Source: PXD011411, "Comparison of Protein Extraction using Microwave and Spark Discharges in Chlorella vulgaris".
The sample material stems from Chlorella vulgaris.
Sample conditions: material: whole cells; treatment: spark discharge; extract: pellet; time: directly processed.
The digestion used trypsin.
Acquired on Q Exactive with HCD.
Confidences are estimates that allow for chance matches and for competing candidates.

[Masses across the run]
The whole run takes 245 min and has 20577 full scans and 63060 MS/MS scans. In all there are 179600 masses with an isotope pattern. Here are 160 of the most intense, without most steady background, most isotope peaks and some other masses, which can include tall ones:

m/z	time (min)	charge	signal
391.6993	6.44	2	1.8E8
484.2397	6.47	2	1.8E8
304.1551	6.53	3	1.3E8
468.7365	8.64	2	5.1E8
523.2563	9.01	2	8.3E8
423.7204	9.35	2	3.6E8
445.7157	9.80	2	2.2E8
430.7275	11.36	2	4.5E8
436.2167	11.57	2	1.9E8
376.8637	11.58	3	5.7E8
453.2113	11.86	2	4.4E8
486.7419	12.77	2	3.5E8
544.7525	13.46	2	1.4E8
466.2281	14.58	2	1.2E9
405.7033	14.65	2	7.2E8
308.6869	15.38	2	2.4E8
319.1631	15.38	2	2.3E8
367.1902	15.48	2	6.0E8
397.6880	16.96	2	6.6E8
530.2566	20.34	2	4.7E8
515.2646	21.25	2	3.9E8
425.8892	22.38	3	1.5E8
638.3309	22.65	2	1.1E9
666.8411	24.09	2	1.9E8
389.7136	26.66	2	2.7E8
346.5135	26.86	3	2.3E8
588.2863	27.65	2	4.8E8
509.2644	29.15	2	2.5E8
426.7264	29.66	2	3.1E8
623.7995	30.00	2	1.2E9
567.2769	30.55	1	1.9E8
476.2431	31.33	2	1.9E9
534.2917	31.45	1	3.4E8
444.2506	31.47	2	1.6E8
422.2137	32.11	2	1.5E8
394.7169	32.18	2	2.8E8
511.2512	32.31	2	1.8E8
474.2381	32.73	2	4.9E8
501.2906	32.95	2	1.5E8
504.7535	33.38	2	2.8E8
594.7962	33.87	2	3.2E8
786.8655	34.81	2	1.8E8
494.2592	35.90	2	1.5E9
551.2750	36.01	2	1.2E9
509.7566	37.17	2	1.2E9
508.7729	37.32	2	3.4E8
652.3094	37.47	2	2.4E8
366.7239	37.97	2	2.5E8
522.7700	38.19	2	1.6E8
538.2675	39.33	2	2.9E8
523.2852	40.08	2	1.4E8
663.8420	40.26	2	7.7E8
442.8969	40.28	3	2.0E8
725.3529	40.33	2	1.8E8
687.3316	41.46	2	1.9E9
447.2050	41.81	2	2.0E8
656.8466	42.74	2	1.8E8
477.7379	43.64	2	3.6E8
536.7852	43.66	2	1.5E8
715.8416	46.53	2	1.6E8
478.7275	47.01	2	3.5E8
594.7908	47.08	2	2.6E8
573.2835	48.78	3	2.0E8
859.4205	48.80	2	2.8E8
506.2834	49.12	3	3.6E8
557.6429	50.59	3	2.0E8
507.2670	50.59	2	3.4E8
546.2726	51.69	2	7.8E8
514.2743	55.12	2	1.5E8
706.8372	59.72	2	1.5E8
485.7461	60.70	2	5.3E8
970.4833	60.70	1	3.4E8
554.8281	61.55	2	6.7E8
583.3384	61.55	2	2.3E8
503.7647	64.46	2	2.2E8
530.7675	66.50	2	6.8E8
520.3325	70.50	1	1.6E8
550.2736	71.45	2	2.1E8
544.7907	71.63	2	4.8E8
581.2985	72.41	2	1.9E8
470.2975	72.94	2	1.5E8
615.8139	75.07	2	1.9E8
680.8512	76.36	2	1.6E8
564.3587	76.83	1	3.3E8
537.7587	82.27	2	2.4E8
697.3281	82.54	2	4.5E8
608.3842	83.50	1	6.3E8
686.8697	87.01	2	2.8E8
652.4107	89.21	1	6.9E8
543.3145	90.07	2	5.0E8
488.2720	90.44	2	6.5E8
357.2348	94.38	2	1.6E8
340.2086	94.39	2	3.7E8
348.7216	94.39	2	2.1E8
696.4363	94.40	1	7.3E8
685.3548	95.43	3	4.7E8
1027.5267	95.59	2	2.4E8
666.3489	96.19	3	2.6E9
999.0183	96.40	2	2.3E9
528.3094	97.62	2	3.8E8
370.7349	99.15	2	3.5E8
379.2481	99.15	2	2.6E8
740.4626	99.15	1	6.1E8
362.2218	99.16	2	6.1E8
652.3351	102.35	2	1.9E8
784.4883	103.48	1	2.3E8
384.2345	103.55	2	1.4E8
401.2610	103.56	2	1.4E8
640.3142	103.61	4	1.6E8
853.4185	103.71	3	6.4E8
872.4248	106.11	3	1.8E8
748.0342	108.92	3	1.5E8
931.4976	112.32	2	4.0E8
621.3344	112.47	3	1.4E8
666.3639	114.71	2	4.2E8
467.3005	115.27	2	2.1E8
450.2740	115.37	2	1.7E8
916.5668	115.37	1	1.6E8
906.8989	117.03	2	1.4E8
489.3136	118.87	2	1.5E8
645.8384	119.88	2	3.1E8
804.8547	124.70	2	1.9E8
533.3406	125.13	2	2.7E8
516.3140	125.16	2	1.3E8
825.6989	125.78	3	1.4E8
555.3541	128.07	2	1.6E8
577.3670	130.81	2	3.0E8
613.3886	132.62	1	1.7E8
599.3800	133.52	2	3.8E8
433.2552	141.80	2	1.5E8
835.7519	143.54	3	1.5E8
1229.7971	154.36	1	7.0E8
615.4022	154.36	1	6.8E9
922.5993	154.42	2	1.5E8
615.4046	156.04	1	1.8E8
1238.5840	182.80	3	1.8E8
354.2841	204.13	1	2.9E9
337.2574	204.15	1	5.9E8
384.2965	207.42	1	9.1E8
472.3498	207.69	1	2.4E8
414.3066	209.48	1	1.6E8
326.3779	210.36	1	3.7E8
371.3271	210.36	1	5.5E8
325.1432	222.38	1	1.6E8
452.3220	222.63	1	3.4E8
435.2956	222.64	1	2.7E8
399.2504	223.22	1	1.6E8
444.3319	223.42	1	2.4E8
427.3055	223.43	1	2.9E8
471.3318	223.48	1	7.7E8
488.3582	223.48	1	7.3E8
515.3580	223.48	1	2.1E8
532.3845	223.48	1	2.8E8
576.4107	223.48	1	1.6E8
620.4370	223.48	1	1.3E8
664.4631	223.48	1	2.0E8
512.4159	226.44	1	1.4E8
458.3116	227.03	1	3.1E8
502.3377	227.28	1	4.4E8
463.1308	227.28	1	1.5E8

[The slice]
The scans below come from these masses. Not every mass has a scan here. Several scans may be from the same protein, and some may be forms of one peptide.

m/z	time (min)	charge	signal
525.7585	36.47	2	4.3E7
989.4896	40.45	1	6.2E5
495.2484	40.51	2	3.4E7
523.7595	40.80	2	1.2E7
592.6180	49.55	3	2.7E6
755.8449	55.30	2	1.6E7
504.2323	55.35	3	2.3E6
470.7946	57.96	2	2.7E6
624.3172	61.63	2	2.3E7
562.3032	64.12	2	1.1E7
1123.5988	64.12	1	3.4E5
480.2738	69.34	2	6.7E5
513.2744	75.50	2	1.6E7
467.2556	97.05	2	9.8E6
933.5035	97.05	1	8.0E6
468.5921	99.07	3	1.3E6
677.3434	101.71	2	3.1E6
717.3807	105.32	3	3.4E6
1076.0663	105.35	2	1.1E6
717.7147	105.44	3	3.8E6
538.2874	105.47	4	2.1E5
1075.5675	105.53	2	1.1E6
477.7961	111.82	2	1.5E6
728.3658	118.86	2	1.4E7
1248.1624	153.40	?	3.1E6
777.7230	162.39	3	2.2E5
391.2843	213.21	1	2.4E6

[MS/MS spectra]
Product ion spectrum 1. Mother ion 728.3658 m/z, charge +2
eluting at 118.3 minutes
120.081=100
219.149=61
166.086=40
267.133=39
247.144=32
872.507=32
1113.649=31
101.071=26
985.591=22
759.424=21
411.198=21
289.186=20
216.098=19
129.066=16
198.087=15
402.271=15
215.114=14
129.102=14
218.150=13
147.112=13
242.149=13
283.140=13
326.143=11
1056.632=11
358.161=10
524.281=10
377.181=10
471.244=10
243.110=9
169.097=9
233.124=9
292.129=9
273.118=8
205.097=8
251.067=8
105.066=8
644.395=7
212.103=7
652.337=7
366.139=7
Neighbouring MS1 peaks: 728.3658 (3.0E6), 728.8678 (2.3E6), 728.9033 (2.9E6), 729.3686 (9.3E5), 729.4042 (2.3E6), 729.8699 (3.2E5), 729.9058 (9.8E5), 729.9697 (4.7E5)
Match: FVFGSPANQLQTF 0.60
Protein: Cupin type-1 domain-containing protein (D9Q98_003829, A0A9D4TQW4), if the peptide is right
Assignments: 120.081 (F immonium) | 219.149 (a2) | 166.086 (y1) | 267.133 (y2) | 247.144 (b2) | 101.071 (Q immonium) | 411.198 (int PANQ) | 283.140 (int PAN) | 524.281 (int PANQL) | 377.181 (y3-H2O) | 292.129 (int FGS) | 652.337 (int PANQLQ)

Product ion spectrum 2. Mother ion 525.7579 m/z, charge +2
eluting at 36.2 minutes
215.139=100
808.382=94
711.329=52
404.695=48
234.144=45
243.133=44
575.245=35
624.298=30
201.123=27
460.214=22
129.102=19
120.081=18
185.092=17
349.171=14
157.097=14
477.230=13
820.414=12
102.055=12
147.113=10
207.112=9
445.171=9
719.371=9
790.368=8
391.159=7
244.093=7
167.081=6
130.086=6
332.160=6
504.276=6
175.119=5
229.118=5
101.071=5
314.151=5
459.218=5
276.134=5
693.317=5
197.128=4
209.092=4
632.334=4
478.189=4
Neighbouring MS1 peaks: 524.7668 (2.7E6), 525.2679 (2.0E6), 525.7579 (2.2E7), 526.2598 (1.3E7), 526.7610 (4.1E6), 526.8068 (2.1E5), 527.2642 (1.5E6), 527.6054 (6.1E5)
Match: IEPSFQDSK 0.99
Protein: Uncharacterized protein (D9Q98_002204, A0A9D4TX62)
Assignments: 215.139 (a2) | 808.382 (y7) | 711.329 (y6) | 404.695 (y7++) | 234.144 (y2) | 243.133 (b2) | 575.245 (int PSFQD) | 624.298 (y5) | 460.214 (y8-H2O++) | 129.102 (y1-H2O) | 120.081 (F immonium) | 185.092 (int PS) | 349.171 (y3) | 157.097 (int PS-CO) | 477.230 (y4) | 102.055 (E immonium) | 147.113 (y1) | 790.368 (y7-H2O) | 391.159 (int FQD) | 244.093 (int QD) | 167.081 (int PS-H2O) | 130.086 (y1-NH3) | 332.160 (int PSF) | 101.071 (Q immonium) | 314.151 (int PSF-H2O) | 459.218 (y4-H2O) | 276.134 (int FQ) | 693.317 (y6-H2O) | 478.189 (int SFQD)

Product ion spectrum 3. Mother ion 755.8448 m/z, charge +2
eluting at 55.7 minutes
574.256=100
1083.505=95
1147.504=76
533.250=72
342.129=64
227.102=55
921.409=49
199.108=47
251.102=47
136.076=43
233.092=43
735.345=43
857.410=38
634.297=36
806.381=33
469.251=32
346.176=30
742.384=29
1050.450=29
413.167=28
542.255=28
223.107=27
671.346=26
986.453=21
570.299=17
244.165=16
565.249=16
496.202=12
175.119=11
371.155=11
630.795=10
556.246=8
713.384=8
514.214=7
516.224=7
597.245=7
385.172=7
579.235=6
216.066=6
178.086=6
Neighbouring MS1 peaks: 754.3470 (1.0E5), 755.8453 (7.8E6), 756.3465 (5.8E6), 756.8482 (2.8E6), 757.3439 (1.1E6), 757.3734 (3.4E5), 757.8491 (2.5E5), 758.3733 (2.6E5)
Match: YSLPEDATTPNM(ox)R 0.99
Protein: Uncharacterized protein (D9Q98_002204, A0A9D4TX62)
Assignments: 574.256 (y10++) | 1083.505 (y10-CH4SO) | 1147.504 (y10) | 533.250 (y4) | 342.129 (int PED) | 227.102 (int PE) | 921.409 (y8) | 199.108 (int TP) | 251.102 (b2) | 136.076 (Y immonium) | 233.092 (b2-H2O) | 735.345 (y6) | 857.410 (y8-CH4SO) | 634.297 (y5) | 806.381 (y7) | 469.251 (y4-CH4SO) | 346.176 (b3-H2O) | 742.384 (y7-CH4SO) | 1050.450 (y9) | 413.167 (int PEDA) | 542.255 (y10-CH4SO++) | 223.107 (a2) | 671.346 (y6-CH4SO) | 986.453 (y9-CH4SO) | 570.299 (y5-CH4SO) | 565.249 (y10-H2O++) | 175.119 (y1) | 630.795 (y11++) | 514.214 (int PEDAT) | 516.224 (y4-NH3)

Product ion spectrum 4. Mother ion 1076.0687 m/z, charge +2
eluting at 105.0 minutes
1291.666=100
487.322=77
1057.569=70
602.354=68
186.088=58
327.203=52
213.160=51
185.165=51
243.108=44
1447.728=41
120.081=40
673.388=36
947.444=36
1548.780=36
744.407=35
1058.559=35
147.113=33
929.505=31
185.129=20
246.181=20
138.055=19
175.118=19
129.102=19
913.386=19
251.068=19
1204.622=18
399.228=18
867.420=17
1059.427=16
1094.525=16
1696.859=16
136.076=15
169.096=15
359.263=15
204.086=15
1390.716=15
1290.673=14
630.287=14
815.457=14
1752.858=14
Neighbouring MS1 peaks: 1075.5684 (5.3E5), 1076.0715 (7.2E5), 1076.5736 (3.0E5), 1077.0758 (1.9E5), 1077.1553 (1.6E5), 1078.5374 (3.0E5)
Match: IVNAGFTGVSFGANAAAN(deam)GAIVK picked at isotope +1 0.85
Protein: Cupin type-1 domain-containing protein (D9Q98_003829, A0A9D4TQW4)
Assignments: 1291.666 (y14) | 487.322 (y5) | 1057.569 (y12) | 602.354 (y6) | 186.088 (int NA) | 327.203 (b3) | 213.160 (b2) | 185.165 (a2) | 243.108 (int NAG) | 1447.728 (y16) | 120.081 (F immonium) | 673.388 (y7) | 1548.780 (b17) | 147.113 (y1) | 929.505 (y10) | 185.129 (int AI) | 246.181 (y2) | 129.102 (y1-H2O) | 1204.622 (y13) | 359.263 (y3) | 1390.716 (y15) | 815.457 (y9) | 1752.858 (y19)

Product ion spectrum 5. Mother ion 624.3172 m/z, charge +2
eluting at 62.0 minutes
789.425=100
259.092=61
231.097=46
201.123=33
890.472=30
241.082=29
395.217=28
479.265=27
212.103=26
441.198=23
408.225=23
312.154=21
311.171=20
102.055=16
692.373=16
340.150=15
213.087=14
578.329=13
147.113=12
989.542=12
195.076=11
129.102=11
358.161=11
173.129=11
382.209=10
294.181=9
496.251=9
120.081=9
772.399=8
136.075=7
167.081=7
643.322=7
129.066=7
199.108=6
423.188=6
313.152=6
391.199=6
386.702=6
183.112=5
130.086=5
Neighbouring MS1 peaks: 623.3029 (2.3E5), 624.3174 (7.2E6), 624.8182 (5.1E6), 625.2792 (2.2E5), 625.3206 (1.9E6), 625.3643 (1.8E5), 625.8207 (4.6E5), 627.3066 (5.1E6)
Match: EEVTPNVANFK 0.99
Protein: Cupin type-1 domain-containing protein (D9Q98_003829, A0A9D4TQW4)
Assignments: 789.425 (y7) | 259.092 (b2) | 231.097 (a2) | 201.123 (int VT) | 890.472 (y8) | 241.082 (b2-H2O) | 395.217 (y7++) | 479.265 (y4) | 212.103 (int PN) | 441.198 (b4-H2O) | 408.225 (y3) | 311.171 (int PNV) | 102.055 (a1) | 692.373 (y6) | 340.150 (b3-H2O) | 578.329 (y5) | 147.113 (y1) | 989.542 (y9) | 129.102 (y1-H2O) | 358.161 (b3) | 173.129 (int VT-CO) | 382.209 (int PNVA) | 294.181 (y2) | 496.251 (int PNVAN) | 120.081 (F immonium) | 772.399 (y7-NH3) | 643.322 (int PNVANF) | 199.108 (int TP) | 313.152 (int TPN) | 391.199 (y3-NH3) | 386.702 (y7-NH3++) | 183.112 (int VT-H2O) | 130.086 (y1-NH3)

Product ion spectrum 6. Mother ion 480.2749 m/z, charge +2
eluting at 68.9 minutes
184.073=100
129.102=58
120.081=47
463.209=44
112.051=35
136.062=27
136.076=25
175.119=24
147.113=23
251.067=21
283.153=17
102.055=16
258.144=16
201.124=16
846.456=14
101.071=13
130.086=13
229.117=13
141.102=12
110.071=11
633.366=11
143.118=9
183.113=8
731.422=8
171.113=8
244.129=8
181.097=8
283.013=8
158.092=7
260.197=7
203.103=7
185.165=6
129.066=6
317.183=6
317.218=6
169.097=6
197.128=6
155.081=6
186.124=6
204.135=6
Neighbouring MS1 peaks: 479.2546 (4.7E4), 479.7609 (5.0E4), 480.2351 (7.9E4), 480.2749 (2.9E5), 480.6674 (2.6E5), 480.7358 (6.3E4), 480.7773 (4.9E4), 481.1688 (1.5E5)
Match: IDDIVSGLK 0.90
Protein: T-complex protein 1 subunit gamma (D9Q98_001307, A0A9D4Z301)
Assignments: 129.102 (y1-H2O) | 147.113 (y1) | 201.124 (a2) | 846.456 (y8) | 130.086 (y1-NH3) | 229.117 (b2) | 731.422 (y7) | 260.197 (y2) | 317.218 (y3)

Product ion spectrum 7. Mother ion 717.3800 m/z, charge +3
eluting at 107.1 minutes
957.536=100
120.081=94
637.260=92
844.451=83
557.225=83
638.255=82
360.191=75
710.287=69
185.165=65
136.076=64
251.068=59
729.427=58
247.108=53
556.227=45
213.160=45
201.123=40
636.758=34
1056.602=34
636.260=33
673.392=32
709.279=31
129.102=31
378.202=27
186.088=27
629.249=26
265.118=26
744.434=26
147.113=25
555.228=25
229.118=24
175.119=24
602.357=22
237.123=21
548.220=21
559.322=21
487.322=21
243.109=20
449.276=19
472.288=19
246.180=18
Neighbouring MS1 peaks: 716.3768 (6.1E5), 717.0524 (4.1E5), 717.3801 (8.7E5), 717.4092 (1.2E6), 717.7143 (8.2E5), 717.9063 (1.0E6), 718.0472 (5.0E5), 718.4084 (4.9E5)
Match: IVNAGFTGVSFGANAAAN(deam)GAIVK 0.90
Protein: Cupin type-1 domain-containing protein (D9Q98_003829, A0A9D4TQW4)
Assignments: 120.081 (F immonium) | 185.165 (a2) | 213.160 (b2) | 673.392 (y7) | 129.102 (y1-H2O) | 744.434 (y8) | 147.113 (y1) | 602.357 (y6) | 487.322 (y5) | 243.109 (int NAG) | 246.180 (y2)

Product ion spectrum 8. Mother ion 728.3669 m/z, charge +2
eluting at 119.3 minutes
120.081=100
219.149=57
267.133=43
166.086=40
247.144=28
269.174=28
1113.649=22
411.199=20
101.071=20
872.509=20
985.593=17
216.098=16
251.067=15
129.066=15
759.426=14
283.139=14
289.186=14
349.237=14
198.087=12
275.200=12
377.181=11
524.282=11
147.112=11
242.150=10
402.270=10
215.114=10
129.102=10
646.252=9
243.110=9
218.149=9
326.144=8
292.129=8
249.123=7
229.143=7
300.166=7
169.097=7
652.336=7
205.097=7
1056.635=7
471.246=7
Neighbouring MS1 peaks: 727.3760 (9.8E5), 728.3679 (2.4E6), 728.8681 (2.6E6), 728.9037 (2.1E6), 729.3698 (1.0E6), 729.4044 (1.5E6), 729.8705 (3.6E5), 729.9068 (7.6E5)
Match: FVFGSPANQLQTF 0.70
Protein: Cupin type-1 domain-containing protein (D9Q98_003829, A0A9D4TQW4), if the peptide is right
Assignments: 120.081 (F immonium) | 219.149 (a2) | 267.133 (y2) | 166.086 (y1) | 247.144 (b2) | 411.199 (int PANQ) | 101.071 (Q immonium) | 283.139 (int PAN) | 377.181 (y3-H2O) | 524.282 (int PANQL) | 242.150 (int QL) | 215.114 (int NQ-CO) | 243.110 (int NQ) | 292.129 (int FGS) | 249.123 (y2-H2O) | 169.097 (int PA) | 652.336 (int PANQLQ) | 205.097 (int FG)

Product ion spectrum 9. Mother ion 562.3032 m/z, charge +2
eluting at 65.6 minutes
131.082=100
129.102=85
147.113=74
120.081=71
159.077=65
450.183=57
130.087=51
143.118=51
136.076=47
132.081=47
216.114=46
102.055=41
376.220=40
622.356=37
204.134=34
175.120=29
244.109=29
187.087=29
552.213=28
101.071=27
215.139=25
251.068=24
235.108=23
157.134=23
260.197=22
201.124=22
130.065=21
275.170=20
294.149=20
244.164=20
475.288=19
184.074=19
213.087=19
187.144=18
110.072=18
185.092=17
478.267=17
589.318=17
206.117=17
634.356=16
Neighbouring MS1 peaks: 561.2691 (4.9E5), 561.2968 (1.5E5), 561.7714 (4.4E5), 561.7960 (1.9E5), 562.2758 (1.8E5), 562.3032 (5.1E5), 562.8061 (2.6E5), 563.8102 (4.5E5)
Match: SAETLFVTAGK 0.99
Protein: Cupin type-1 domain-containing protein (D9Q98_003829, A0A9D4TQW4)
Assignments: 131.082 (a2) | 129.102 (y1-H2O) | 147.113 (y1) | 120.081 (F immonium) | 159.077 (b2) | 130.087 (y1-NH3) | 102.055 (E immonium) | 376.220 (y4) | 622.356 (y6) | 204.134 (y2) | 275.170 (y3) | 475.288 (y5)

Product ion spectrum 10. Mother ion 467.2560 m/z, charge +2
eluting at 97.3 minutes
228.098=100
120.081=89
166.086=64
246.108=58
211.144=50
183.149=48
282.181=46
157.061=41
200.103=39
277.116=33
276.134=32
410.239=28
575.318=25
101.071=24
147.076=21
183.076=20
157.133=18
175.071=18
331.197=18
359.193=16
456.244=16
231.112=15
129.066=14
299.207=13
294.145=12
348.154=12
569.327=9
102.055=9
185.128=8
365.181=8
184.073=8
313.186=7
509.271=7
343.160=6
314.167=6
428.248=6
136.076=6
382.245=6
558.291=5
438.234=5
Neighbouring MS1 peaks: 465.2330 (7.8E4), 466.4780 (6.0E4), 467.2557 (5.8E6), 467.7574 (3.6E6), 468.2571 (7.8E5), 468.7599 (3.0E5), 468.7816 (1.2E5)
Match: SSAIPLAQF 0.99
Protein: Cupin type-1 domain-containing protein (D9Q98_003829, A0A9D4TQW4)
Assignments: 228.098 (b3-H2O) | 120.081 (F immonium) | 166.086 (y1) | 246.108 (b3) | 211.144 (int IP) | 183.149 (int IP-CO) | 282.181 (int AIP) | 157.061 (b2-H2O) | 200.103 (int AQ) | 277.116 (y2-NH3) | 276.134 (y2-H2O) | 410.239 (int PLAQ) | 575.318 (y5) | 101.071 (Q immonium) | 147.076 (a2) | 157.133 (int AI-CO) | 175.071 (b2) | 331.197 (a4) | 359.193 (b4) | 456.244 (b5) | 294.145 (y2) | 348.154 (y3-NH3) | 569.327 (b6) | 185.128 (int AI) | 365.181 (y3) | 313.186 (int LAQ) | 428.248 (a5) | 558.291 (y5-NH3) | 438.234 (b5-H2O)

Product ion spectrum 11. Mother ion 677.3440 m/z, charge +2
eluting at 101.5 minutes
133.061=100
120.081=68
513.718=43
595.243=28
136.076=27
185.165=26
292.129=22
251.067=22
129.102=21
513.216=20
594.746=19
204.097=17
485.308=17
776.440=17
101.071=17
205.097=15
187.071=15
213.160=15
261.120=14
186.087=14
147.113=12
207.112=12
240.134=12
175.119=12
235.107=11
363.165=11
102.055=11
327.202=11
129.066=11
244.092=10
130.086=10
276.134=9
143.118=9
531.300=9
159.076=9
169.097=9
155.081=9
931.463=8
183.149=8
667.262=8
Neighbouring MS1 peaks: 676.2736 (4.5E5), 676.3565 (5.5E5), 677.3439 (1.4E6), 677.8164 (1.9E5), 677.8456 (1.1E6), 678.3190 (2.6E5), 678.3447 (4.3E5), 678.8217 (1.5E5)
Match: IVNAGFTGVSFGAN 0.80
Protein: Cupin type-1 domain-containing protein (D9Q98_003829, A0A9D4TQW4), if the peptide is right
Assignments: 133.061 (y1) | 120.081 (F immonium) | 185.165 (a2) | 292.129 (int SFG) | 204.097 (y2) | 187.071 (y2-NH3) | 213.160 (b2) | 261.120 (y3) | 186.087 (y2-H2O) | 363.165 (int GFTG) | 327.202 (b3) | 244.092 (y3-NH3) | 276.134 (int AGF)

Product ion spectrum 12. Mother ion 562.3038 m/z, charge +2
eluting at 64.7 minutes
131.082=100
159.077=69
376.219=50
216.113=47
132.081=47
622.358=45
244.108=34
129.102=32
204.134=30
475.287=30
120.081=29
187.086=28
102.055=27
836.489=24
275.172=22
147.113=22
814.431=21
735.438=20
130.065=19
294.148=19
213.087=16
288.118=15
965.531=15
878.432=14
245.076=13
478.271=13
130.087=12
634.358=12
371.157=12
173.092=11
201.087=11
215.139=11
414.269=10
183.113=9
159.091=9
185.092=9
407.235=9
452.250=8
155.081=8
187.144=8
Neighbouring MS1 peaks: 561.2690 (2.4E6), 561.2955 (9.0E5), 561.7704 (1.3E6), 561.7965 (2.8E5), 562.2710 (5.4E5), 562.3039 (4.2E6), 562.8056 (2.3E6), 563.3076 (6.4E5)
The same precursor as scan 9. Recurring here: scan 9's b2, y1, y2, y3, y4, y5 and y6.
Match: SAETLFVTAGK 0.99
Protein: Cupin type-1 domain-containing protein (D9Q98_003829, A0A9D4TQW4)
Assignments: 131.082 (a2) | 159.077 (b2) | 376.219 (y4) | 622.358 (y6) | 129.102 (y1-H2O) | 204.134 (y2) | 475.287 (y5) | 120.081 (F immonium) | 102.055 (E immonium) | 836.489 (y8) | 275.172 (y3) | 147.113 (y1) | 735.438 (y7) | 288.118 (b3) | 965.531 (y9) | 130.087 (y1-NH3) | 371.157 (b4-H2O) | 173.092 (int TA) | 201.087 (int AE) | 215.139 (int TL) | 155.081 (int TA-H2O) | 187.144 (int TL-CO)

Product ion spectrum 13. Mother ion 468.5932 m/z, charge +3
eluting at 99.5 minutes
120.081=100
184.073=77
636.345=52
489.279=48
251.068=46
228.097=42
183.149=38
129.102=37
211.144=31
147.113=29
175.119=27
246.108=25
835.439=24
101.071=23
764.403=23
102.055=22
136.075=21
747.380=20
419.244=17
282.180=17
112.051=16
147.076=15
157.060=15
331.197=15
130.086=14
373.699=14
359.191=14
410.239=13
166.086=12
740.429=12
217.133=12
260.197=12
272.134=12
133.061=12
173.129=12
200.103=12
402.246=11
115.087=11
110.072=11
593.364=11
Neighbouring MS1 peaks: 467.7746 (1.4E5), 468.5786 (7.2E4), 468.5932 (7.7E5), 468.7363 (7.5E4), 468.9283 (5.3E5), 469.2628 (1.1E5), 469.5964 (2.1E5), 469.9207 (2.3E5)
Compared with scan 10, the neutral mass is about 470.26 Da heavier. Shared peaks include that scan's b3 and b4. Shifted by that mass: that scan's y1 to 636.345 (y5 here), y2 to 764.403 (y6 here), y3 to 835.439 (y7 here).
Match: SSAIPLAQFSLNR 0.99
Protein: Cupin type-1 domain-containing protein (D9Q98_003829, A0A9D4TQW4)
Assignments: 120.081 (F immonium) | 636.345 (y5) | 489.279 (y4) | 228.097 (b3-H2O) | 183.149 (int IP-CO) | 211.144 (int IP) | 175.119 (y1) | 246.108 (b3) | 835.439 (y7) | 101.071 (Q immonium) | 764.403 (y6) | 747.380 (y6-NH3) | 282.180 (int AIP) | 147.076 (a2) | 157.060 (b2-H2O) | 331.197 (a4) | 373.699 (y6-H2O++) | 359.191 (b4) | 410.239 (int PLAQ) | 272.134 (y2-NH3) | 200.103 (int AQ) | 402.246 (y3)

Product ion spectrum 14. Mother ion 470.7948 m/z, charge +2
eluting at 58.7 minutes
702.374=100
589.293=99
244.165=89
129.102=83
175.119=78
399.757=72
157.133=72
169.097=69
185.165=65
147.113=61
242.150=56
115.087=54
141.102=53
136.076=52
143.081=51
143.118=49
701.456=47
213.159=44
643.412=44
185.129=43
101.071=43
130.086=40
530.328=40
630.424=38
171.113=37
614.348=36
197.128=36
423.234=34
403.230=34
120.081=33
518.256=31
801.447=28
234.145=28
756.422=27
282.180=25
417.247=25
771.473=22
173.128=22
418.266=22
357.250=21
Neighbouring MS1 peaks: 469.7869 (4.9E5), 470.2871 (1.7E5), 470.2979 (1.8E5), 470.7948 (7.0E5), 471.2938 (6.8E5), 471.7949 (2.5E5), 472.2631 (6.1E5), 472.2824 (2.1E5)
Match: AAPALVALSK 0.99
Protein: Cupin type-1 domain-containing protein (D9Q98_003829, A0A9D4TQW4)
Assignments: 129.102 (y1-H2O) | 399.757 (y8++) | 147.113 (y1) | 115.087 (a2) | 143.081 (b2) | 701.456 (y7) | 130.086 (y1-NH3) | 630.424 (y6) | 234.145 (y2) | 282.180 (int PAL) | 418.266 (y4)

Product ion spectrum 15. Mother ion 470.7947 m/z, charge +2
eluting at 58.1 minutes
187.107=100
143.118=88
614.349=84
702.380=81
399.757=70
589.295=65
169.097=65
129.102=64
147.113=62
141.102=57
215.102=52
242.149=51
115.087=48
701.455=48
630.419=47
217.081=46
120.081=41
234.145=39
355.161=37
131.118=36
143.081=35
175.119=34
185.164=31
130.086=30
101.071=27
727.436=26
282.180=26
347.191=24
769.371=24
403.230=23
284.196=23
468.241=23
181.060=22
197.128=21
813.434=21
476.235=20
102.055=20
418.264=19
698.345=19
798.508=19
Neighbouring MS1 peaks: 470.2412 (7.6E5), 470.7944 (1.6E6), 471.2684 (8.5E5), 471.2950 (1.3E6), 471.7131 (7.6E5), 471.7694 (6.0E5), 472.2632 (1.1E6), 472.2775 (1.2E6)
The same precursor as scan 14. Recurring here: that scan's b2, y1, y2, y4, y6, y7 and y8++.
Match: AAPALVALSK 0.99
Protein: Cupin type-1 domain-containing protein (D9Q98_003829, A0A9D4TQW4)
Assignments: 399.757 (y8++) | 129.102 (y1-H2O) | 147.113 (y1) | 115.087 (a2) | 701.455 (y7) | 630.419 (y6) | 234.145 (y2) | 143.081 (b2) | 130.086 (y1-NH3) | 282.180 (int PAL) | 284.196 (int ALV) | 418.264 (y4) | 798.508 (y8)

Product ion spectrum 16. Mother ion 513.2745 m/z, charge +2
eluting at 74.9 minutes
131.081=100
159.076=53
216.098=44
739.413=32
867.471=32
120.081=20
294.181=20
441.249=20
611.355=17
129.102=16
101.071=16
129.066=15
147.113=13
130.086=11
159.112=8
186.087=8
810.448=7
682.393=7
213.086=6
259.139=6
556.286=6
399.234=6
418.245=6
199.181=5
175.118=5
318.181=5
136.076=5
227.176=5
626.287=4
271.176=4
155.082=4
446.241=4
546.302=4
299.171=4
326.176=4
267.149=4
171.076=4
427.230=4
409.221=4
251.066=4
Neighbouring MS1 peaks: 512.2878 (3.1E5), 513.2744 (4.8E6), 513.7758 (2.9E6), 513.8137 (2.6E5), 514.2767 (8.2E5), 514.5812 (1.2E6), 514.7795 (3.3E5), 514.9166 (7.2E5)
Match: SAGAGAGLFFK 0.99
Protein: Cupin type-1 domain-containing protein (D9Q98_003829, A0A9D4TQW4)
Assignments: 131.081 (a2) | 159.076 (b2) | 216.098 (b3) | 739.413 (y7) | 867.471 (y9) | 120.081 (F immonium) | 294.181 (y2) | 441.249 (y3) | 611.355 (y5) | 129.102 (y1-H2O) | 101.071 (int AG-CO) | 129.066 (int AG) | 147.113 (y1) | 130.086 (y1-NH3) | 186.087 (int GAG) | 810.448 (y8) | 682.393 (y6) | 318.181 (int GLF) | 299.171 (int GAGL)

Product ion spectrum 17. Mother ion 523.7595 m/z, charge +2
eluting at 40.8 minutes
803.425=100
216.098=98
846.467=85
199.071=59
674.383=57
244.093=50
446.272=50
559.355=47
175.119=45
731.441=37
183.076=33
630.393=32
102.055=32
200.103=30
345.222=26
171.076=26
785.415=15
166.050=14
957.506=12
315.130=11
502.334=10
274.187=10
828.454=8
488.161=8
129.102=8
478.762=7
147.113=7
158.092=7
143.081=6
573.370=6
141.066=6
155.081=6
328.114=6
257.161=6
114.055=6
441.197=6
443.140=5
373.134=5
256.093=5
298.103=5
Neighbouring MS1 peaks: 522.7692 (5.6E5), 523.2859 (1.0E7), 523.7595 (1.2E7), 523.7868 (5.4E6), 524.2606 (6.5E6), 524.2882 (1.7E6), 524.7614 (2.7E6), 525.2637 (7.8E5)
Match: (cam)-GEEDLTAVR 0.65 or GE(cam)EDLTAVR 0.05
The doubt is over which residue is modified.
Protein: Cupin type-1 domain-containing protein (D9Q98_003829, A0A9D4TQW4), if the peptide is right
Assignments for the leading candidate: 803.425 (y7) | 216.098 (a2) | 674.383 (y6) | 244.093 (b2) | 446.272 (y4) | 559.355 (y5) | 175.119 (y1) | 102.055 (E immonium) | 345.222 (y3) | 785.415 (y7-H2O) | 274.187 (y2) | 488.161 (b4) | 158.092 (y1-NH3) | 257.161 (y2-NH3) | 373.134 (b3)

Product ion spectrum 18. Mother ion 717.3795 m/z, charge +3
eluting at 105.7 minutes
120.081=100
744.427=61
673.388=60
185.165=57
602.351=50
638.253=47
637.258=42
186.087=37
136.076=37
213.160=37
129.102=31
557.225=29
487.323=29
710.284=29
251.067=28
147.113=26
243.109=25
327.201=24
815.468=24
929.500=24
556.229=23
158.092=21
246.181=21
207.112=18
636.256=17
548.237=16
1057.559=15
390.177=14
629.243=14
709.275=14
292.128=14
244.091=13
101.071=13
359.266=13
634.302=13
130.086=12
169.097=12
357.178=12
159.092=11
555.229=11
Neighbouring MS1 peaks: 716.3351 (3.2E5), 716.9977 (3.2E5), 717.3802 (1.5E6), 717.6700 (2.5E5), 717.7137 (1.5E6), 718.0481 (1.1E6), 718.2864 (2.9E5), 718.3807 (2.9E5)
The same precursor as scan 7. Recurring here: that scan's b2, y1, y2, y5, y6, y7 and y8.
Match: IVNAGFTGVSFGANAAAN(deam)GAIVK 0.99
Protein: Cupin type-1 domain-containing protein (D9Q98_003829, A0A9D4TQW4)
Assignments: 120.081 (F immonium) | 744.427 (y8) | 673.388 (y7) | 185.165 (a2) | 602.351 (y6) | 186.087 (int NA) | 213.160 (b2) | 129.102 (y1-H2O) | 487.323 (y5) | 147.113 (y1) | 243.109 (int NAG) | 327.201 (b3) | 815.468 (y9) | 929.500 (y10) | 158.092 (int NA-CO) | 246.181 (y2) | 1057.559 (y12) | 390.177 (int NAGF) | 292.128 (int SFG) | 244.091 (int AN(deam)G) | 359.266 (y3) | 130.086 (y1-NH3) | 357.178 (int N(deam)GAI)

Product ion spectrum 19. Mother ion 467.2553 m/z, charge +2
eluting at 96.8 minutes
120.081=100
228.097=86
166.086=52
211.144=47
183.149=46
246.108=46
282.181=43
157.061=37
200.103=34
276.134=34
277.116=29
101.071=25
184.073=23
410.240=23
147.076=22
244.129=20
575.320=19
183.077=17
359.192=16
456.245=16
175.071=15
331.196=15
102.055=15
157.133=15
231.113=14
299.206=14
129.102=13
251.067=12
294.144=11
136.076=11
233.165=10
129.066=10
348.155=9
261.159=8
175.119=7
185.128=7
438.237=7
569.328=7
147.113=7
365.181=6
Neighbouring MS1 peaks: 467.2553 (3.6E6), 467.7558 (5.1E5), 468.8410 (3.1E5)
Same precursor as scan 10. Shared peaks include scan 10's b3, b4, b5, b6, y1, y2, y3 and y5.
Match: SSAIPLAQF 0.99
Protein: Cupin type-1 domain-containing protein (D9Q98_003829, A0A9D4TQW4)
Assignments: 120.081 (F immonium) | 228.097 (b3-H2O) | 166.086 (y1) | 211.144 (int IP) | 183.149 (int IP-CO) | 246.108 (b3) | 282.181 (int AIP) | 157.061 (b2-H2O) | 200.103 (int AQ) | 276.134 (y2-H2O) | 277.116 (y2-NH3) | 101.071 (Q immonium) | 410.240 (int PLAQ) | 147.076 (a2) | 575.320 (y5) | 359.192 (b4) | 456.245 (b5) | 175.071 (b2) | 331.196 (a4) | 157.133 (int AI-CO) | 294.144 (y2) | 348.155 (y3-NH3) | 185.128 (int AI) | 438.237 (b5-H2O) | 569.328 (b6) | 365.181 (y3)

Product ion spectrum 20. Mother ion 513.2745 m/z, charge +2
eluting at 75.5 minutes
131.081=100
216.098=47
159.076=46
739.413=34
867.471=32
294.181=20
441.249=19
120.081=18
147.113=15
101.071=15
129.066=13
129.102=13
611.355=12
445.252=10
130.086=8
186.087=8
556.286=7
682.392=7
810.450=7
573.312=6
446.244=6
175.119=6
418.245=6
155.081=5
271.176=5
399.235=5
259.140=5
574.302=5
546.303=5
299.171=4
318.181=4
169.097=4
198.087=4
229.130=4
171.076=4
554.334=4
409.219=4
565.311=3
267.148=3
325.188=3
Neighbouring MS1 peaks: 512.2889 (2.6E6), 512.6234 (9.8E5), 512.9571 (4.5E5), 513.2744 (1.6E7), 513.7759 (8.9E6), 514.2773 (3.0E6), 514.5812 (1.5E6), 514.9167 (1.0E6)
The same precursor as scan 16. The peaks in common include scan 16's y1, y2, y3, y5, y6, y7, y8 and y9.
Match: SAGAGAGLFFK 0.99
Protein: Cupin type-1 domain-containing protein (D9Q98_003829, A0A9D4TQW4)
Assignments: 131.081 (a2) | 216.098 (b3) | 159.076 (b2) | 739.413 (y7) | 867.471 (y9) | 294.181 (y2) | 441.249 (y3) | 120.081 (F immonium) | 147.113 (y1) | 101.071 (int AG-CO) | 129.066 (int AG) | 129.102 (y1-H2O) | 611.355 (y5) | 130.086 (y1-NH3) | 186.087 (int GAG) | 682.392 (y6) | 810.450 (y8) | 299.171 (int GAGL) | 318.181 (int GLF) | 198.087 (b3-H2O) | 554.334 (y4)

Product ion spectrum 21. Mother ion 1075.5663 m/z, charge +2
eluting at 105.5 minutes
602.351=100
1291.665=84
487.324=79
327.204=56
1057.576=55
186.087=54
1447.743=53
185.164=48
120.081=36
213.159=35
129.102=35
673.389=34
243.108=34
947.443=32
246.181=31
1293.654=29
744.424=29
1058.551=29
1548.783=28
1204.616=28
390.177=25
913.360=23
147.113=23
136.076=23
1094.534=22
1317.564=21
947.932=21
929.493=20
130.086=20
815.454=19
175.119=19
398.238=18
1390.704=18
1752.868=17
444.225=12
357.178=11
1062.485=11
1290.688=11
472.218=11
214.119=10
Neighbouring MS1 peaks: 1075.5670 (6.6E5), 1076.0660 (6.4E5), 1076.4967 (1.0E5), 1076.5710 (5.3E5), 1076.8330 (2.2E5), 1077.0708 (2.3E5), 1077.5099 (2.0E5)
Same neutral mass as scan 7, in a different charge state, but 2 min earlier. Shared peaks include that scan's b2, y1, y2, y5, y6, y7 and y8.
Match: IVNAGFTGVSFGANAAAN(deam)GAIVK 0.99
Protein: Cupin type-1 domain-containing protein (D9Q98_003829, A0A9D4TQW4)
Assignments: 602.351 (y6) | 1291.665 (y14) | 487.324 (y5) | 327.204 (b3) | 1057.576 (y12) | 186.087 (int NA) | 1447.743 (y16) | 185.164 (a2) | 120.081 (F immonium) | 213.159 (b2) | 129.102 (y1-H2O) | 673.389 (y7) | 243.108 (int NAG) | 246.181 (y2) | 744.424 (y8) | 1548.783 (b17) | 1204.616 (y13) | 390.177 (int NAGF) | 147.113 (y1) | 929.493 (y10) | 130.086 (y1-NH3) | 815.454 (y9) | 398.238 (b4) | 1752.868 (y19) | 357.178 (int N(deam)GAI) | 214.119 (int VN)

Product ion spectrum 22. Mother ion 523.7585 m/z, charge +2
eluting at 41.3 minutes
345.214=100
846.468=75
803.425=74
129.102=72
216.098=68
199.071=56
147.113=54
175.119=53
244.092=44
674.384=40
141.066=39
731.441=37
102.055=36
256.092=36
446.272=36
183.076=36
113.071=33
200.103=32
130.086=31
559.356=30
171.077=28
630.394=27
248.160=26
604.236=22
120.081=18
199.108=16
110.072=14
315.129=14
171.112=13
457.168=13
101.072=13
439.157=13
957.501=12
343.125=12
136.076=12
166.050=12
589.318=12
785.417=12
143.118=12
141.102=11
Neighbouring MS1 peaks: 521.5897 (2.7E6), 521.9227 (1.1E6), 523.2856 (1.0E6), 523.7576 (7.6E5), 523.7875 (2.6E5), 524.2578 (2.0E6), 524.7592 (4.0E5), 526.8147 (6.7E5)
Match: (cam)-GEEDLTAVR 0.50 or GE(cam)EDLTAVR 0.20
The doubt is over which residue is modified.
Protein: Cupin type-1 domain-containing protein (D9Q98_003829, A0A9D4TQW4), if the peptide is right
Assignments for the leading candidate: 803.425 (y7) | 216.098 (a2) | 175.119 (y1) | 244.092 (b2) | 674.384 (y6) | 102.055 (E immonium) | 446.272 (y4) | 559.356 (y5) | 785.417 (y7-H2O)

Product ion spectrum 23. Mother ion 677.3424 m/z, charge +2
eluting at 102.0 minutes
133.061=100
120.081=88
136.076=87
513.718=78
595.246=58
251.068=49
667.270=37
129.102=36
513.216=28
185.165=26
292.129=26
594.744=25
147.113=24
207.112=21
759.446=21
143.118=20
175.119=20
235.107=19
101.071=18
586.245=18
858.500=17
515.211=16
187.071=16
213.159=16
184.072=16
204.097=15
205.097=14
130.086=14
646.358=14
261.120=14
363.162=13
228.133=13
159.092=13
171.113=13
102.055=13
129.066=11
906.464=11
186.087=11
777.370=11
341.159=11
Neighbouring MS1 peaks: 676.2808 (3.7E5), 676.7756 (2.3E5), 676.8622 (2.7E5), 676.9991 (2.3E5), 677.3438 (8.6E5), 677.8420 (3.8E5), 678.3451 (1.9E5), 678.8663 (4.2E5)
Match: IVNAGFTGVSFGAN 0.75
Protein: Cupin type-1 domain-containing protein (D9Q98_003829, A0A9D4TQW4), if the peptide is right
Assignments: 133.061 (y1) | 120.081 (F immonium) | 185.165 (a2) | 292.129 (int SFG) | 187.071 (y2-NH3) | 213.159 (b2) | 204.097 (y2) | 261.120 (y3) | 186.087 (y2-H2O)

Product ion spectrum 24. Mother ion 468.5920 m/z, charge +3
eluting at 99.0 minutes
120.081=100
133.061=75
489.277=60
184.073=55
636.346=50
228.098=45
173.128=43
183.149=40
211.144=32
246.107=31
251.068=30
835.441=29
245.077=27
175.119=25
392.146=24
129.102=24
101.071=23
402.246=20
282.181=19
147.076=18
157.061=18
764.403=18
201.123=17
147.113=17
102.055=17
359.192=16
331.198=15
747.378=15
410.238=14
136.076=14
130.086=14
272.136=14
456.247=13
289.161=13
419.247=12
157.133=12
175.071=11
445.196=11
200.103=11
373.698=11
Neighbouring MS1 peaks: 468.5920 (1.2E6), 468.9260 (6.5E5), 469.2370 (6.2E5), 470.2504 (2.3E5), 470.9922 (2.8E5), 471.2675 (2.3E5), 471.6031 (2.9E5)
The same precursor as scan 13. The peaks in common include scan 13's b3, b4, y1, y3, y4, y5, y6 and y7.
Match: SSAIPLAQFSLNR 0.99
Protein: Cupin type-1 domain-containing protein (D9Q98_003829, A0A9D4TQW4)
Assignments: 120.081 (F immonium) | 489.277 (y4) | 636.346 (y5) | 228.098 (b3-H2O) | 173.128 (int SL-CO) | 183.149 (int IP-CO) | 211.144 (int IP) | 246.107 (b3) | 835.441 (y7) | 175.119 (y1) | 101.071 (Q immonium) | 402.246 (y3) | 282.181 (int AIP) | 147.076 (a2) | 157.061 (b2-H2O) | 764.403 (y6) | 201.123 (int SL) | 359.192 (b4) | 331.198 (a4) | 747.378 (y6-NH3) | 410.238 (int PLAQ) | 272.136 (y2-NH3) | 456.247 (b5) | 289.161 (y2) | 175.071 (b2) | 200.103 (int AQ) | 373.698 (y6-H2O++)

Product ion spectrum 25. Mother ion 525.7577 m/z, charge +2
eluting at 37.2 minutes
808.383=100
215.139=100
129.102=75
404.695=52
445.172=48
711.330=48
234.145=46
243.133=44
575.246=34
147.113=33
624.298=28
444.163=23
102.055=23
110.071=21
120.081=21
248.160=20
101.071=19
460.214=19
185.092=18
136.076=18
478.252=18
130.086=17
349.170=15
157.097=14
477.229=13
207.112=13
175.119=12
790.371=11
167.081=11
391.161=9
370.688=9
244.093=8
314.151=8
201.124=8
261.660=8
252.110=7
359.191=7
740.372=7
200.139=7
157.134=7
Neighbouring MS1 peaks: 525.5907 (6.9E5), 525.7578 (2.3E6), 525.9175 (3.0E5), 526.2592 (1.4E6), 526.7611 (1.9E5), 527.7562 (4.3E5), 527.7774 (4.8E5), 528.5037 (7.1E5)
The same precursor as scan 2. Shared peaks include scan 2's y1, y2, y3, y4, y5, y6, y7 and y7++.
Match: IEPSFQDSK 0.99
Protein: Uncharacterized protein (D9Q98_002204, A0A9D4TX62)
Assignments: 808.383 (y7) | 215.139 (a2) | 129.102 (y1-H2O) | 404.695 (y7++) | 711.330 (y6) | 234.145 (y2) | 243.133 (b2) | 575.246 (int PSFQD) | 147.113 (y1) | 624.298 (y5) | 102.055 (E immonium) | 120.081 (F immonium) | 101.071 (Q immonium) | 460.214 (y8-H2O++) | 185.092 (int PS) | 130.086 (y1-NH3) | 349.170 (y3) | 157.097 (int PS-CO) | 477.229 (y4) | 790.371 (y7-H2O) | 167.081 (int PS-H2O) | 391.161 (int FQD) | 244.093 (int QD)

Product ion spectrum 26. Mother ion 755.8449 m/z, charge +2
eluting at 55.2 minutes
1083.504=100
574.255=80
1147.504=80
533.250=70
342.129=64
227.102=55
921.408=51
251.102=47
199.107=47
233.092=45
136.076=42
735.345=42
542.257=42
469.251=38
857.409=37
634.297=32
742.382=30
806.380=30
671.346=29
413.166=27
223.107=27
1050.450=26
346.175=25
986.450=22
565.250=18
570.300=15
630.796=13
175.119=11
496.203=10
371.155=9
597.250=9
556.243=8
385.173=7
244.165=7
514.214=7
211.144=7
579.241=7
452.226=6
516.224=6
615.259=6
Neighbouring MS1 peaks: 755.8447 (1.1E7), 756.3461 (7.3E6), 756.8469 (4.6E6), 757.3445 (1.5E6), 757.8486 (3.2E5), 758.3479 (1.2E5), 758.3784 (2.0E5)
Same precursor as scan 3. Shared peaks include that scan's y5, y6, y7, y8, y9, y10, y10++ and y11++.
Match: YSLPEDATTPNM(ox)R 0.99
Protein: Uncharacterized protein (D9Q98_002204, A0A9D4TX62)
Assignments: 1083.504 (y10-CH4SO) | 574.255 (y10++) | 1147.504 (y10) | 533.250 (y4) | 342.129 (int PED) | 227.102 (int PE) | 921.408 (y8) | 251.102 (b2) | 199.107 (int TP) | 233.092 (b2-H2O) | 136.076 (Y immonium) | 735.345 (y6) | 542.257 (y10-CH4SO++) | 469.251 (y4-CH4SO) | 857.409 (y8-CH4SO) | 634.297 (y5) | 742.382 (y7-CH4SO) | 806.380 (y7) | 671.346 (y6-CH4SO) | 413.166 (int PEDA) | 223.107 (a2) | 1050.450 (y9) | 346.175 (b3-H2O) | 986.450 (y9-CH4SO) | 565.250 (y10-H2O++) | 570.300 (y5-CH4SO) | 630.796 (y11++) | 175.119 (y1) | 514.214 (int PEDAT) | 211.144 (int LP) | 516.224 (y4-NH3) | 615.259 (int PEDATT)

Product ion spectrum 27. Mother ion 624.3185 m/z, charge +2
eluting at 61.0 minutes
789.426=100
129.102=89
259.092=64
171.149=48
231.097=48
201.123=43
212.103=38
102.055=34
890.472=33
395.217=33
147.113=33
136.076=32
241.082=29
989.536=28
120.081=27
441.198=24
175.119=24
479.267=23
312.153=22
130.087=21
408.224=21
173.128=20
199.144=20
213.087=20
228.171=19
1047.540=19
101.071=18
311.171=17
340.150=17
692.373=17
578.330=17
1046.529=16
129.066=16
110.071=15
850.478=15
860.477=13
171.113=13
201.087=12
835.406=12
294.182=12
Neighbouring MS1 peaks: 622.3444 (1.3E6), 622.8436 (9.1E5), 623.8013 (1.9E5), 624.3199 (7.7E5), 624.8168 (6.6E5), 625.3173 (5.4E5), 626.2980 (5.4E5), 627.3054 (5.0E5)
Same precursor as scan 5. Recurring here: scan 5's y2, y3, y5, y6, y7, y7++, y8 and y9.
Match: EEVTPNVANFK 0.99
Protein: Cupin type-1 domain-containing protein (D9Q98_003829, A0A9D4TQW4)
Assignments: 789.426 (y7) | 129.102 (y1-H2O) | 259.092 (b2) | 231.097 (a2) | 201.123 (int VT) | 212.103 (int PN) | 102.055 (a1) | 890.472 (y8) | 395.217 (y7++) | 147.113 (y1) | 241.082 (b2-H2O) | 989.536 (y9) | 120.081 (F immonium) | 441.198 (b4-H2O) | 130.087 (y1-NH3) | 408.224 (y3) | 173.128 (int VT-CO) | 311.171 (int PNV) | 340.150 (b3-H2O) | 692.373 (y6) | 578.330 (y5) | 171.113 (int VA) | 294.182 (y2)

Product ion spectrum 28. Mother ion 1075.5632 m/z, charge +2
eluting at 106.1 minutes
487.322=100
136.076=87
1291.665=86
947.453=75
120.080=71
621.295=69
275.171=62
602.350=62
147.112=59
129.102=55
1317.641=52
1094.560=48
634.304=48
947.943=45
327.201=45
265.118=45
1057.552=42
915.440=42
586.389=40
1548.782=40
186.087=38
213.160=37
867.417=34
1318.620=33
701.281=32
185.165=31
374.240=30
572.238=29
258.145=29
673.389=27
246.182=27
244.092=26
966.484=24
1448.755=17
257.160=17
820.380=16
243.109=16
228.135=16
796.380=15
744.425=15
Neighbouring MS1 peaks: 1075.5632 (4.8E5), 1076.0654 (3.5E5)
Same neutral mass as scan 18, at another charge and at about the same time. Shared peaks include that scan's b2, b3, y1, y2, y5, y6, y7 and y8.
Match: IVNAGFTGVSFGANAAAN(deam)GAIVK 0.90
Protein: Cupin type-1 domain-containing protein (D9Q98_003829, A0A9D4TQW4)
Assignments: 487.322 (y5) | 1291.665 (y14) | 120.080 (F immonium) | 602.350 (y6) | 147.112 (y1) | 129.102 (y1-H2O) | 327.201 (b3) | 1548.782 (b17) | 186.087 (int NA) | 213.160 (b2) | 185.165 (a2) | 258.145 (int TGV) | 673.389 (y7) | 246.182 (y2) | 244.092 (int AN(deam)G) | 243.109 (int NAG) | 744.425 (y8)

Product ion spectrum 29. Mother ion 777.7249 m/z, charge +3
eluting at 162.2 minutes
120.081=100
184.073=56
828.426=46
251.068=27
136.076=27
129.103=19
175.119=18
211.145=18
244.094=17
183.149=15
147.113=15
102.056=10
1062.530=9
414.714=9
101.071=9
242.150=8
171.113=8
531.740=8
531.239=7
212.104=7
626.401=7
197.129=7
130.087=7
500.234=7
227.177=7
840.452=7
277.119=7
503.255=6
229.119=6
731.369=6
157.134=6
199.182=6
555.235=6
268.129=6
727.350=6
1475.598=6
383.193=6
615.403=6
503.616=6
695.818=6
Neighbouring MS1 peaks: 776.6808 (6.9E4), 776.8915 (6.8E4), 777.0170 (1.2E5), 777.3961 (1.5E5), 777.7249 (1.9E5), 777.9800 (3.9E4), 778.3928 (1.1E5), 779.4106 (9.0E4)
Match: ALEDAVQIVDDVSFPLDVNDR picked at isotope +1 0.90
Protein: T-complex protein 1 subunit gamma (D9Q98_001307, A0A9D4Z301)
Assignments: 120.081 (F immonium) | 828.426 (y7) | 175.119 (y1) | 102.056 (E immonium) | 1062.530 (y9) | 414.714 (y7++) | 101.071 (Q immonium) | 500.234 (b5) | 840.452 (b8) | 503.255 (y4) | 731.369 (y6) | 157.134 (a2) | 727.350 (b7)

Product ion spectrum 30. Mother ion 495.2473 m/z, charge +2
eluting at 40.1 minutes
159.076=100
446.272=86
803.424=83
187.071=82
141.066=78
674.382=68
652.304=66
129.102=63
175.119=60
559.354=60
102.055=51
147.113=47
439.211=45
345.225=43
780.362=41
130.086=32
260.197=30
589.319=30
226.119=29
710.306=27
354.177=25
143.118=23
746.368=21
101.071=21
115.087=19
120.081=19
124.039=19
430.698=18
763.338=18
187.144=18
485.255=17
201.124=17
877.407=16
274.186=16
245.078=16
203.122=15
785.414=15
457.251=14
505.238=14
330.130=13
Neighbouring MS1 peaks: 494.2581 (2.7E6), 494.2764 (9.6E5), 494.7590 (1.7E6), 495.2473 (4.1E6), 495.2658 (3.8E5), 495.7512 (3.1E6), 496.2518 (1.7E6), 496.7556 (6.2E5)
Match: GEEDLTAVR 0.99
Protein: Cupin type-1 domain-containing protein (D9Q98_003829, A0A9D4TQW4)
Assignments: 159.076 (a2) | 446.272 (y4) | 803.424 (y7) | 187.071 (b2) | 674.382 (y6) | 175.119 (y1) | 559.354 (y5) | 102.055 (E immonium) | 345.225 (y3) | 274.186 (y2) | 245.078 (int ED) | 785.414 (y7-H2O)

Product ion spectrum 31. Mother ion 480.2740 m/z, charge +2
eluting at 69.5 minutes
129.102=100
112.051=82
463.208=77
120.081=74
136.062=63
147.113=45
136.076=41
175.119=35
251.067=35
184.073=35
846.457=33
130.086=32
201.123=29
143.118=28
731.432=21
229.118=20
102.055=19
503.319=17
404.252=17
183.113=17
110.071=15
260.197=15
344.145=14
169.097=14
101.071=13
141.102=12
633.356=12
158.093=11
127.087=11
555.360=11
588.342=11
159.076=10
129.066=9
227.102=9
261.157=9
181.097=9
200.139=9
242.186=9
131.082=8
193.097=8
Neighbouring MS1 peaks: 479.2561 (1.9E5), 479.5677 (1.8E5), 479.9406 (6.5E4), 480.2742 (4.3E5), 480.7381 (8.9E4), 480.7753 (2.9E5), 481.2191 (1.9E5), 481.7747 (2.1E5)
The same precursor as scan 6. The peaks in common include that scan's b2, y1, y2, y7 and y8.
Match: IDDIVSGLK 0.99
Protein: T-complex protein 1 subunit gamma (D9Q98_001307, A0A9D4Z301)
Assignments: 129.102 (y1-H2O) | 147.113 (y1) | 846.457 (y8) | 130.086 (y1-NH3) | 201.123 (a2) | 731.432 (y7) | 229.118 (b2) | 503.319 (y5) | 404.252 (y4) | 260.197 (y2) | 344.145 (b3) | 242.186 (y2-H2O)

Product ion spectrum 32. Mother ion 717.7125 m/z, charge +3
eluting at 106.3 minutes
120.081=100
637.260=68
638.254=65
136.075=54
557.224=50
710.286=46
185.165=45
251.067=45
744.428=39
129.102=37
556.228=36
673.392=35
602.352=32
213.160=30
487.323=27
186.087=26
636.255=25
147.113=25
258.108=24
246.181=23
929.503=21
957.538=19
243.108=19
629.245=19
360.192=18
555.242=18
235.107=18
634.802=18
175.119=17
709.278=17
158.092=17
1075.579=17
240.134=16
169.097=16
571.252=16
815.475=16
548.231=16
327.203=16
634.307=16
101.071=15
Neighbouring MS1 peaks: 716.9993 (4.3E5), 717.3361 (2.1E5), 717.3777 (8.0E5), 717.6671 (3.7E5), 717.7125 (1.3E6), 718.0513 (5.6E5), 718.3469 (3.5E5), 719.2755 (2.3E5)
Match: IVNAGFTGVSFGANAAAN(deam)GAIVK picked at isotope +1 0.60
Protein: Cupin type-1 domain-containing protein (D9Q98_003829, A0A9D4TQW4), if the peptide is right
Assignments: 120.081 (F immonium) | 185.165 (a2) | 744.428 (y8) | 129.102 (y1-H2O) | 673.392 (y7) | 602.352 (y6) | 213.160 (b2) | 487.323 (y5) | 147.113 (y1) | 258.108 (int AAN(deam)) | 246.181 (y2) | 929.503 (y10) | 243.108 (int NAG) | 327.203 (b3)

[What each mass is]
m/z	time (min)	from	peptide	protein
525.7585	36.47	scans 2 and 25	IEPSFQDSK	Uncharacterized protein (A0A9D4TX62)
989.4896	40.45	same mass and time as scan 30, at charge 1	GEEDLTAVR	Cupin type-1 domain-containing protein (A0A9D4TQW4)
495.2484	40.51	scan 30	GEEDLTAVR	Cupin type-1 domain-containing protein (A0A9D4TQW4)
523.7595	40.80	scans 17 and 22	(cam)-GEEDLTAVR (uncertain)	Cupin type-1 domain-containing protein (A0A9D4TQW4), if the peptide is right
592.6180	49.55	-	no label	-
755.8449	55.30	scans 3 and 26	YSLPEDATTPNM(ox)R	Uncharacterized protein (A0A9D4TX62)
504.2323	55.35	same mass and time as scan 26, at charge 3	YSLPEDATTPNM(ox)R	Uncharacterized protein (A0A9D4TX62)
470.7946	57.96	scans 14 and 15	AAPALVALSK	Cupin type-1 domain-containing protein (A0A9D4TQW4)
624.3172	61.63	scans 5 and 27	EEVTPNVANFK	Cupin type-1 domain-containing protein (A0A9D4TQW4)
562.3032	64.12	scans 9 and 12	SAETLFVTAGK	Cupin type-1 domain-containing protein (A0A9D4TQW4)
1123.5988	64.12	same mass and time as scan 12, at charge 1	SAETLFVTAGK	Cupin type-1 domain-containing protein (A0A9D4TQW4)
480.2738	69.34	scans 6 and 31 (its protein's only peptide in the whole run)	IDDIVSGLK	T-complex protein 1 subunit gamma (A0A9D4Z301) (rests on one peptide)
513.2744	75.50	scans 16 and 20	SAGAGAGLFFK	Cupin type-1 domain-containing protein (A0A9D4TQW4)
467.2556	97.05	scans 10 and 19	SSAIPLAQF	Cupin type-1 domain-containing protein (A0A9D4TQW4)
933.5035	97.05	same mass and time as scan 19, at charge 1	SSAIPLAQF	Cupin type-1 domain-containing protein (A0A9D4TQW4)
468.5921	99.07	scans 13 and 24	SSAIPLAQFSLNR	Cupin type-1 domain-containing protein (A0A9D4TQW4)
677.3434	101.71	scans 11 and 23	IVNAGFTGVSFGAN (uncertain)	Cupin type-1 domain-containing protein (A0A9D4TQW4), if the peptide is right
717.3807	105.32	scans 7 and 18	IVNAGFTGVSFGANAAAN(deam)GAIVK	Cupin type-1 domain-containing protein (A0A9D4TQW4)
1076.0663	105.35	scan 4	IVNAGFTGVSFGANAAAN(deam)GAIVK picked at isotope +1	Cupin type-1 domain-containing protein (A0A9D4TQW4)
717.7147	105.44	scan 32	IVNAGFTGVSFGANAAAN(deam)GAIVK picked at isotope +1 (uncertain)	Cupin type-1 domain-containing protein (A0A9D4TQW4), if the peptide is right
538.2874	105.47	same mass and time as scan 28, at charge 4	IVNAGFTGVSFGANAAAN(deam)GAIVK	Cupin type-1 domain-containing protein (A0A9D4TQW4)
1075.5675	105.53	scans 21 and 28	IVNAGFTGVSFGANAAAN(deam)GAIVK	Cupin type-1 domain-containing protein (A0A9D4TQW4)
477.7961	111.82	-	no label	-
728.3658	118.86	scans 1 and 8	FVFGSPANQLQTF (uncertain)	Cupin type-1 domain-containing protein (A0A9D4TQW4), if the peptide is right
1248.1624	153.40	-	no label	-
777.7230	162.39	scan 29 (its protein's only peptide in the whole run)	ALEDAVQIVDDVSFPLDVNDR picked at isotope +1	T-complex protein 1 subunit gamma (A0A9D4Z301) (rests on one peptide)
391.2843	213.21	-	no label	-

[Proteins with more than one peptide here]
- Scans 2, 3, 25 and 26: 2 peptides of Uncharacterized protein (D9Q98_002204, A0A9D4TX62). These scans cover residues 95-116 of its 118 residues.
- Scans 4, 5, 7, 9, 10, 12, 13, 14, 15, 16, 18, 19, 20, 21, 24, 27, 28 and 30: 8 peptides of Cupin type-1 domain-containing protein (D9Q98_003829, A0A9D4TQW4). These scans cover residues 31-41, 63-86, 98-108, 116-124, 168-177 and 185-207 of its 212 residues. Scans 1, 8, 11, 17, 22, 23 and 32 may belong here too.
- Scans 6, 29 and 31: 2 peptides of T-complex protein 1 subunit gamma (D9Q98_001307, A0A9D4Z301). These scans cover residues 128-148 and 522-530 of its 559 residues.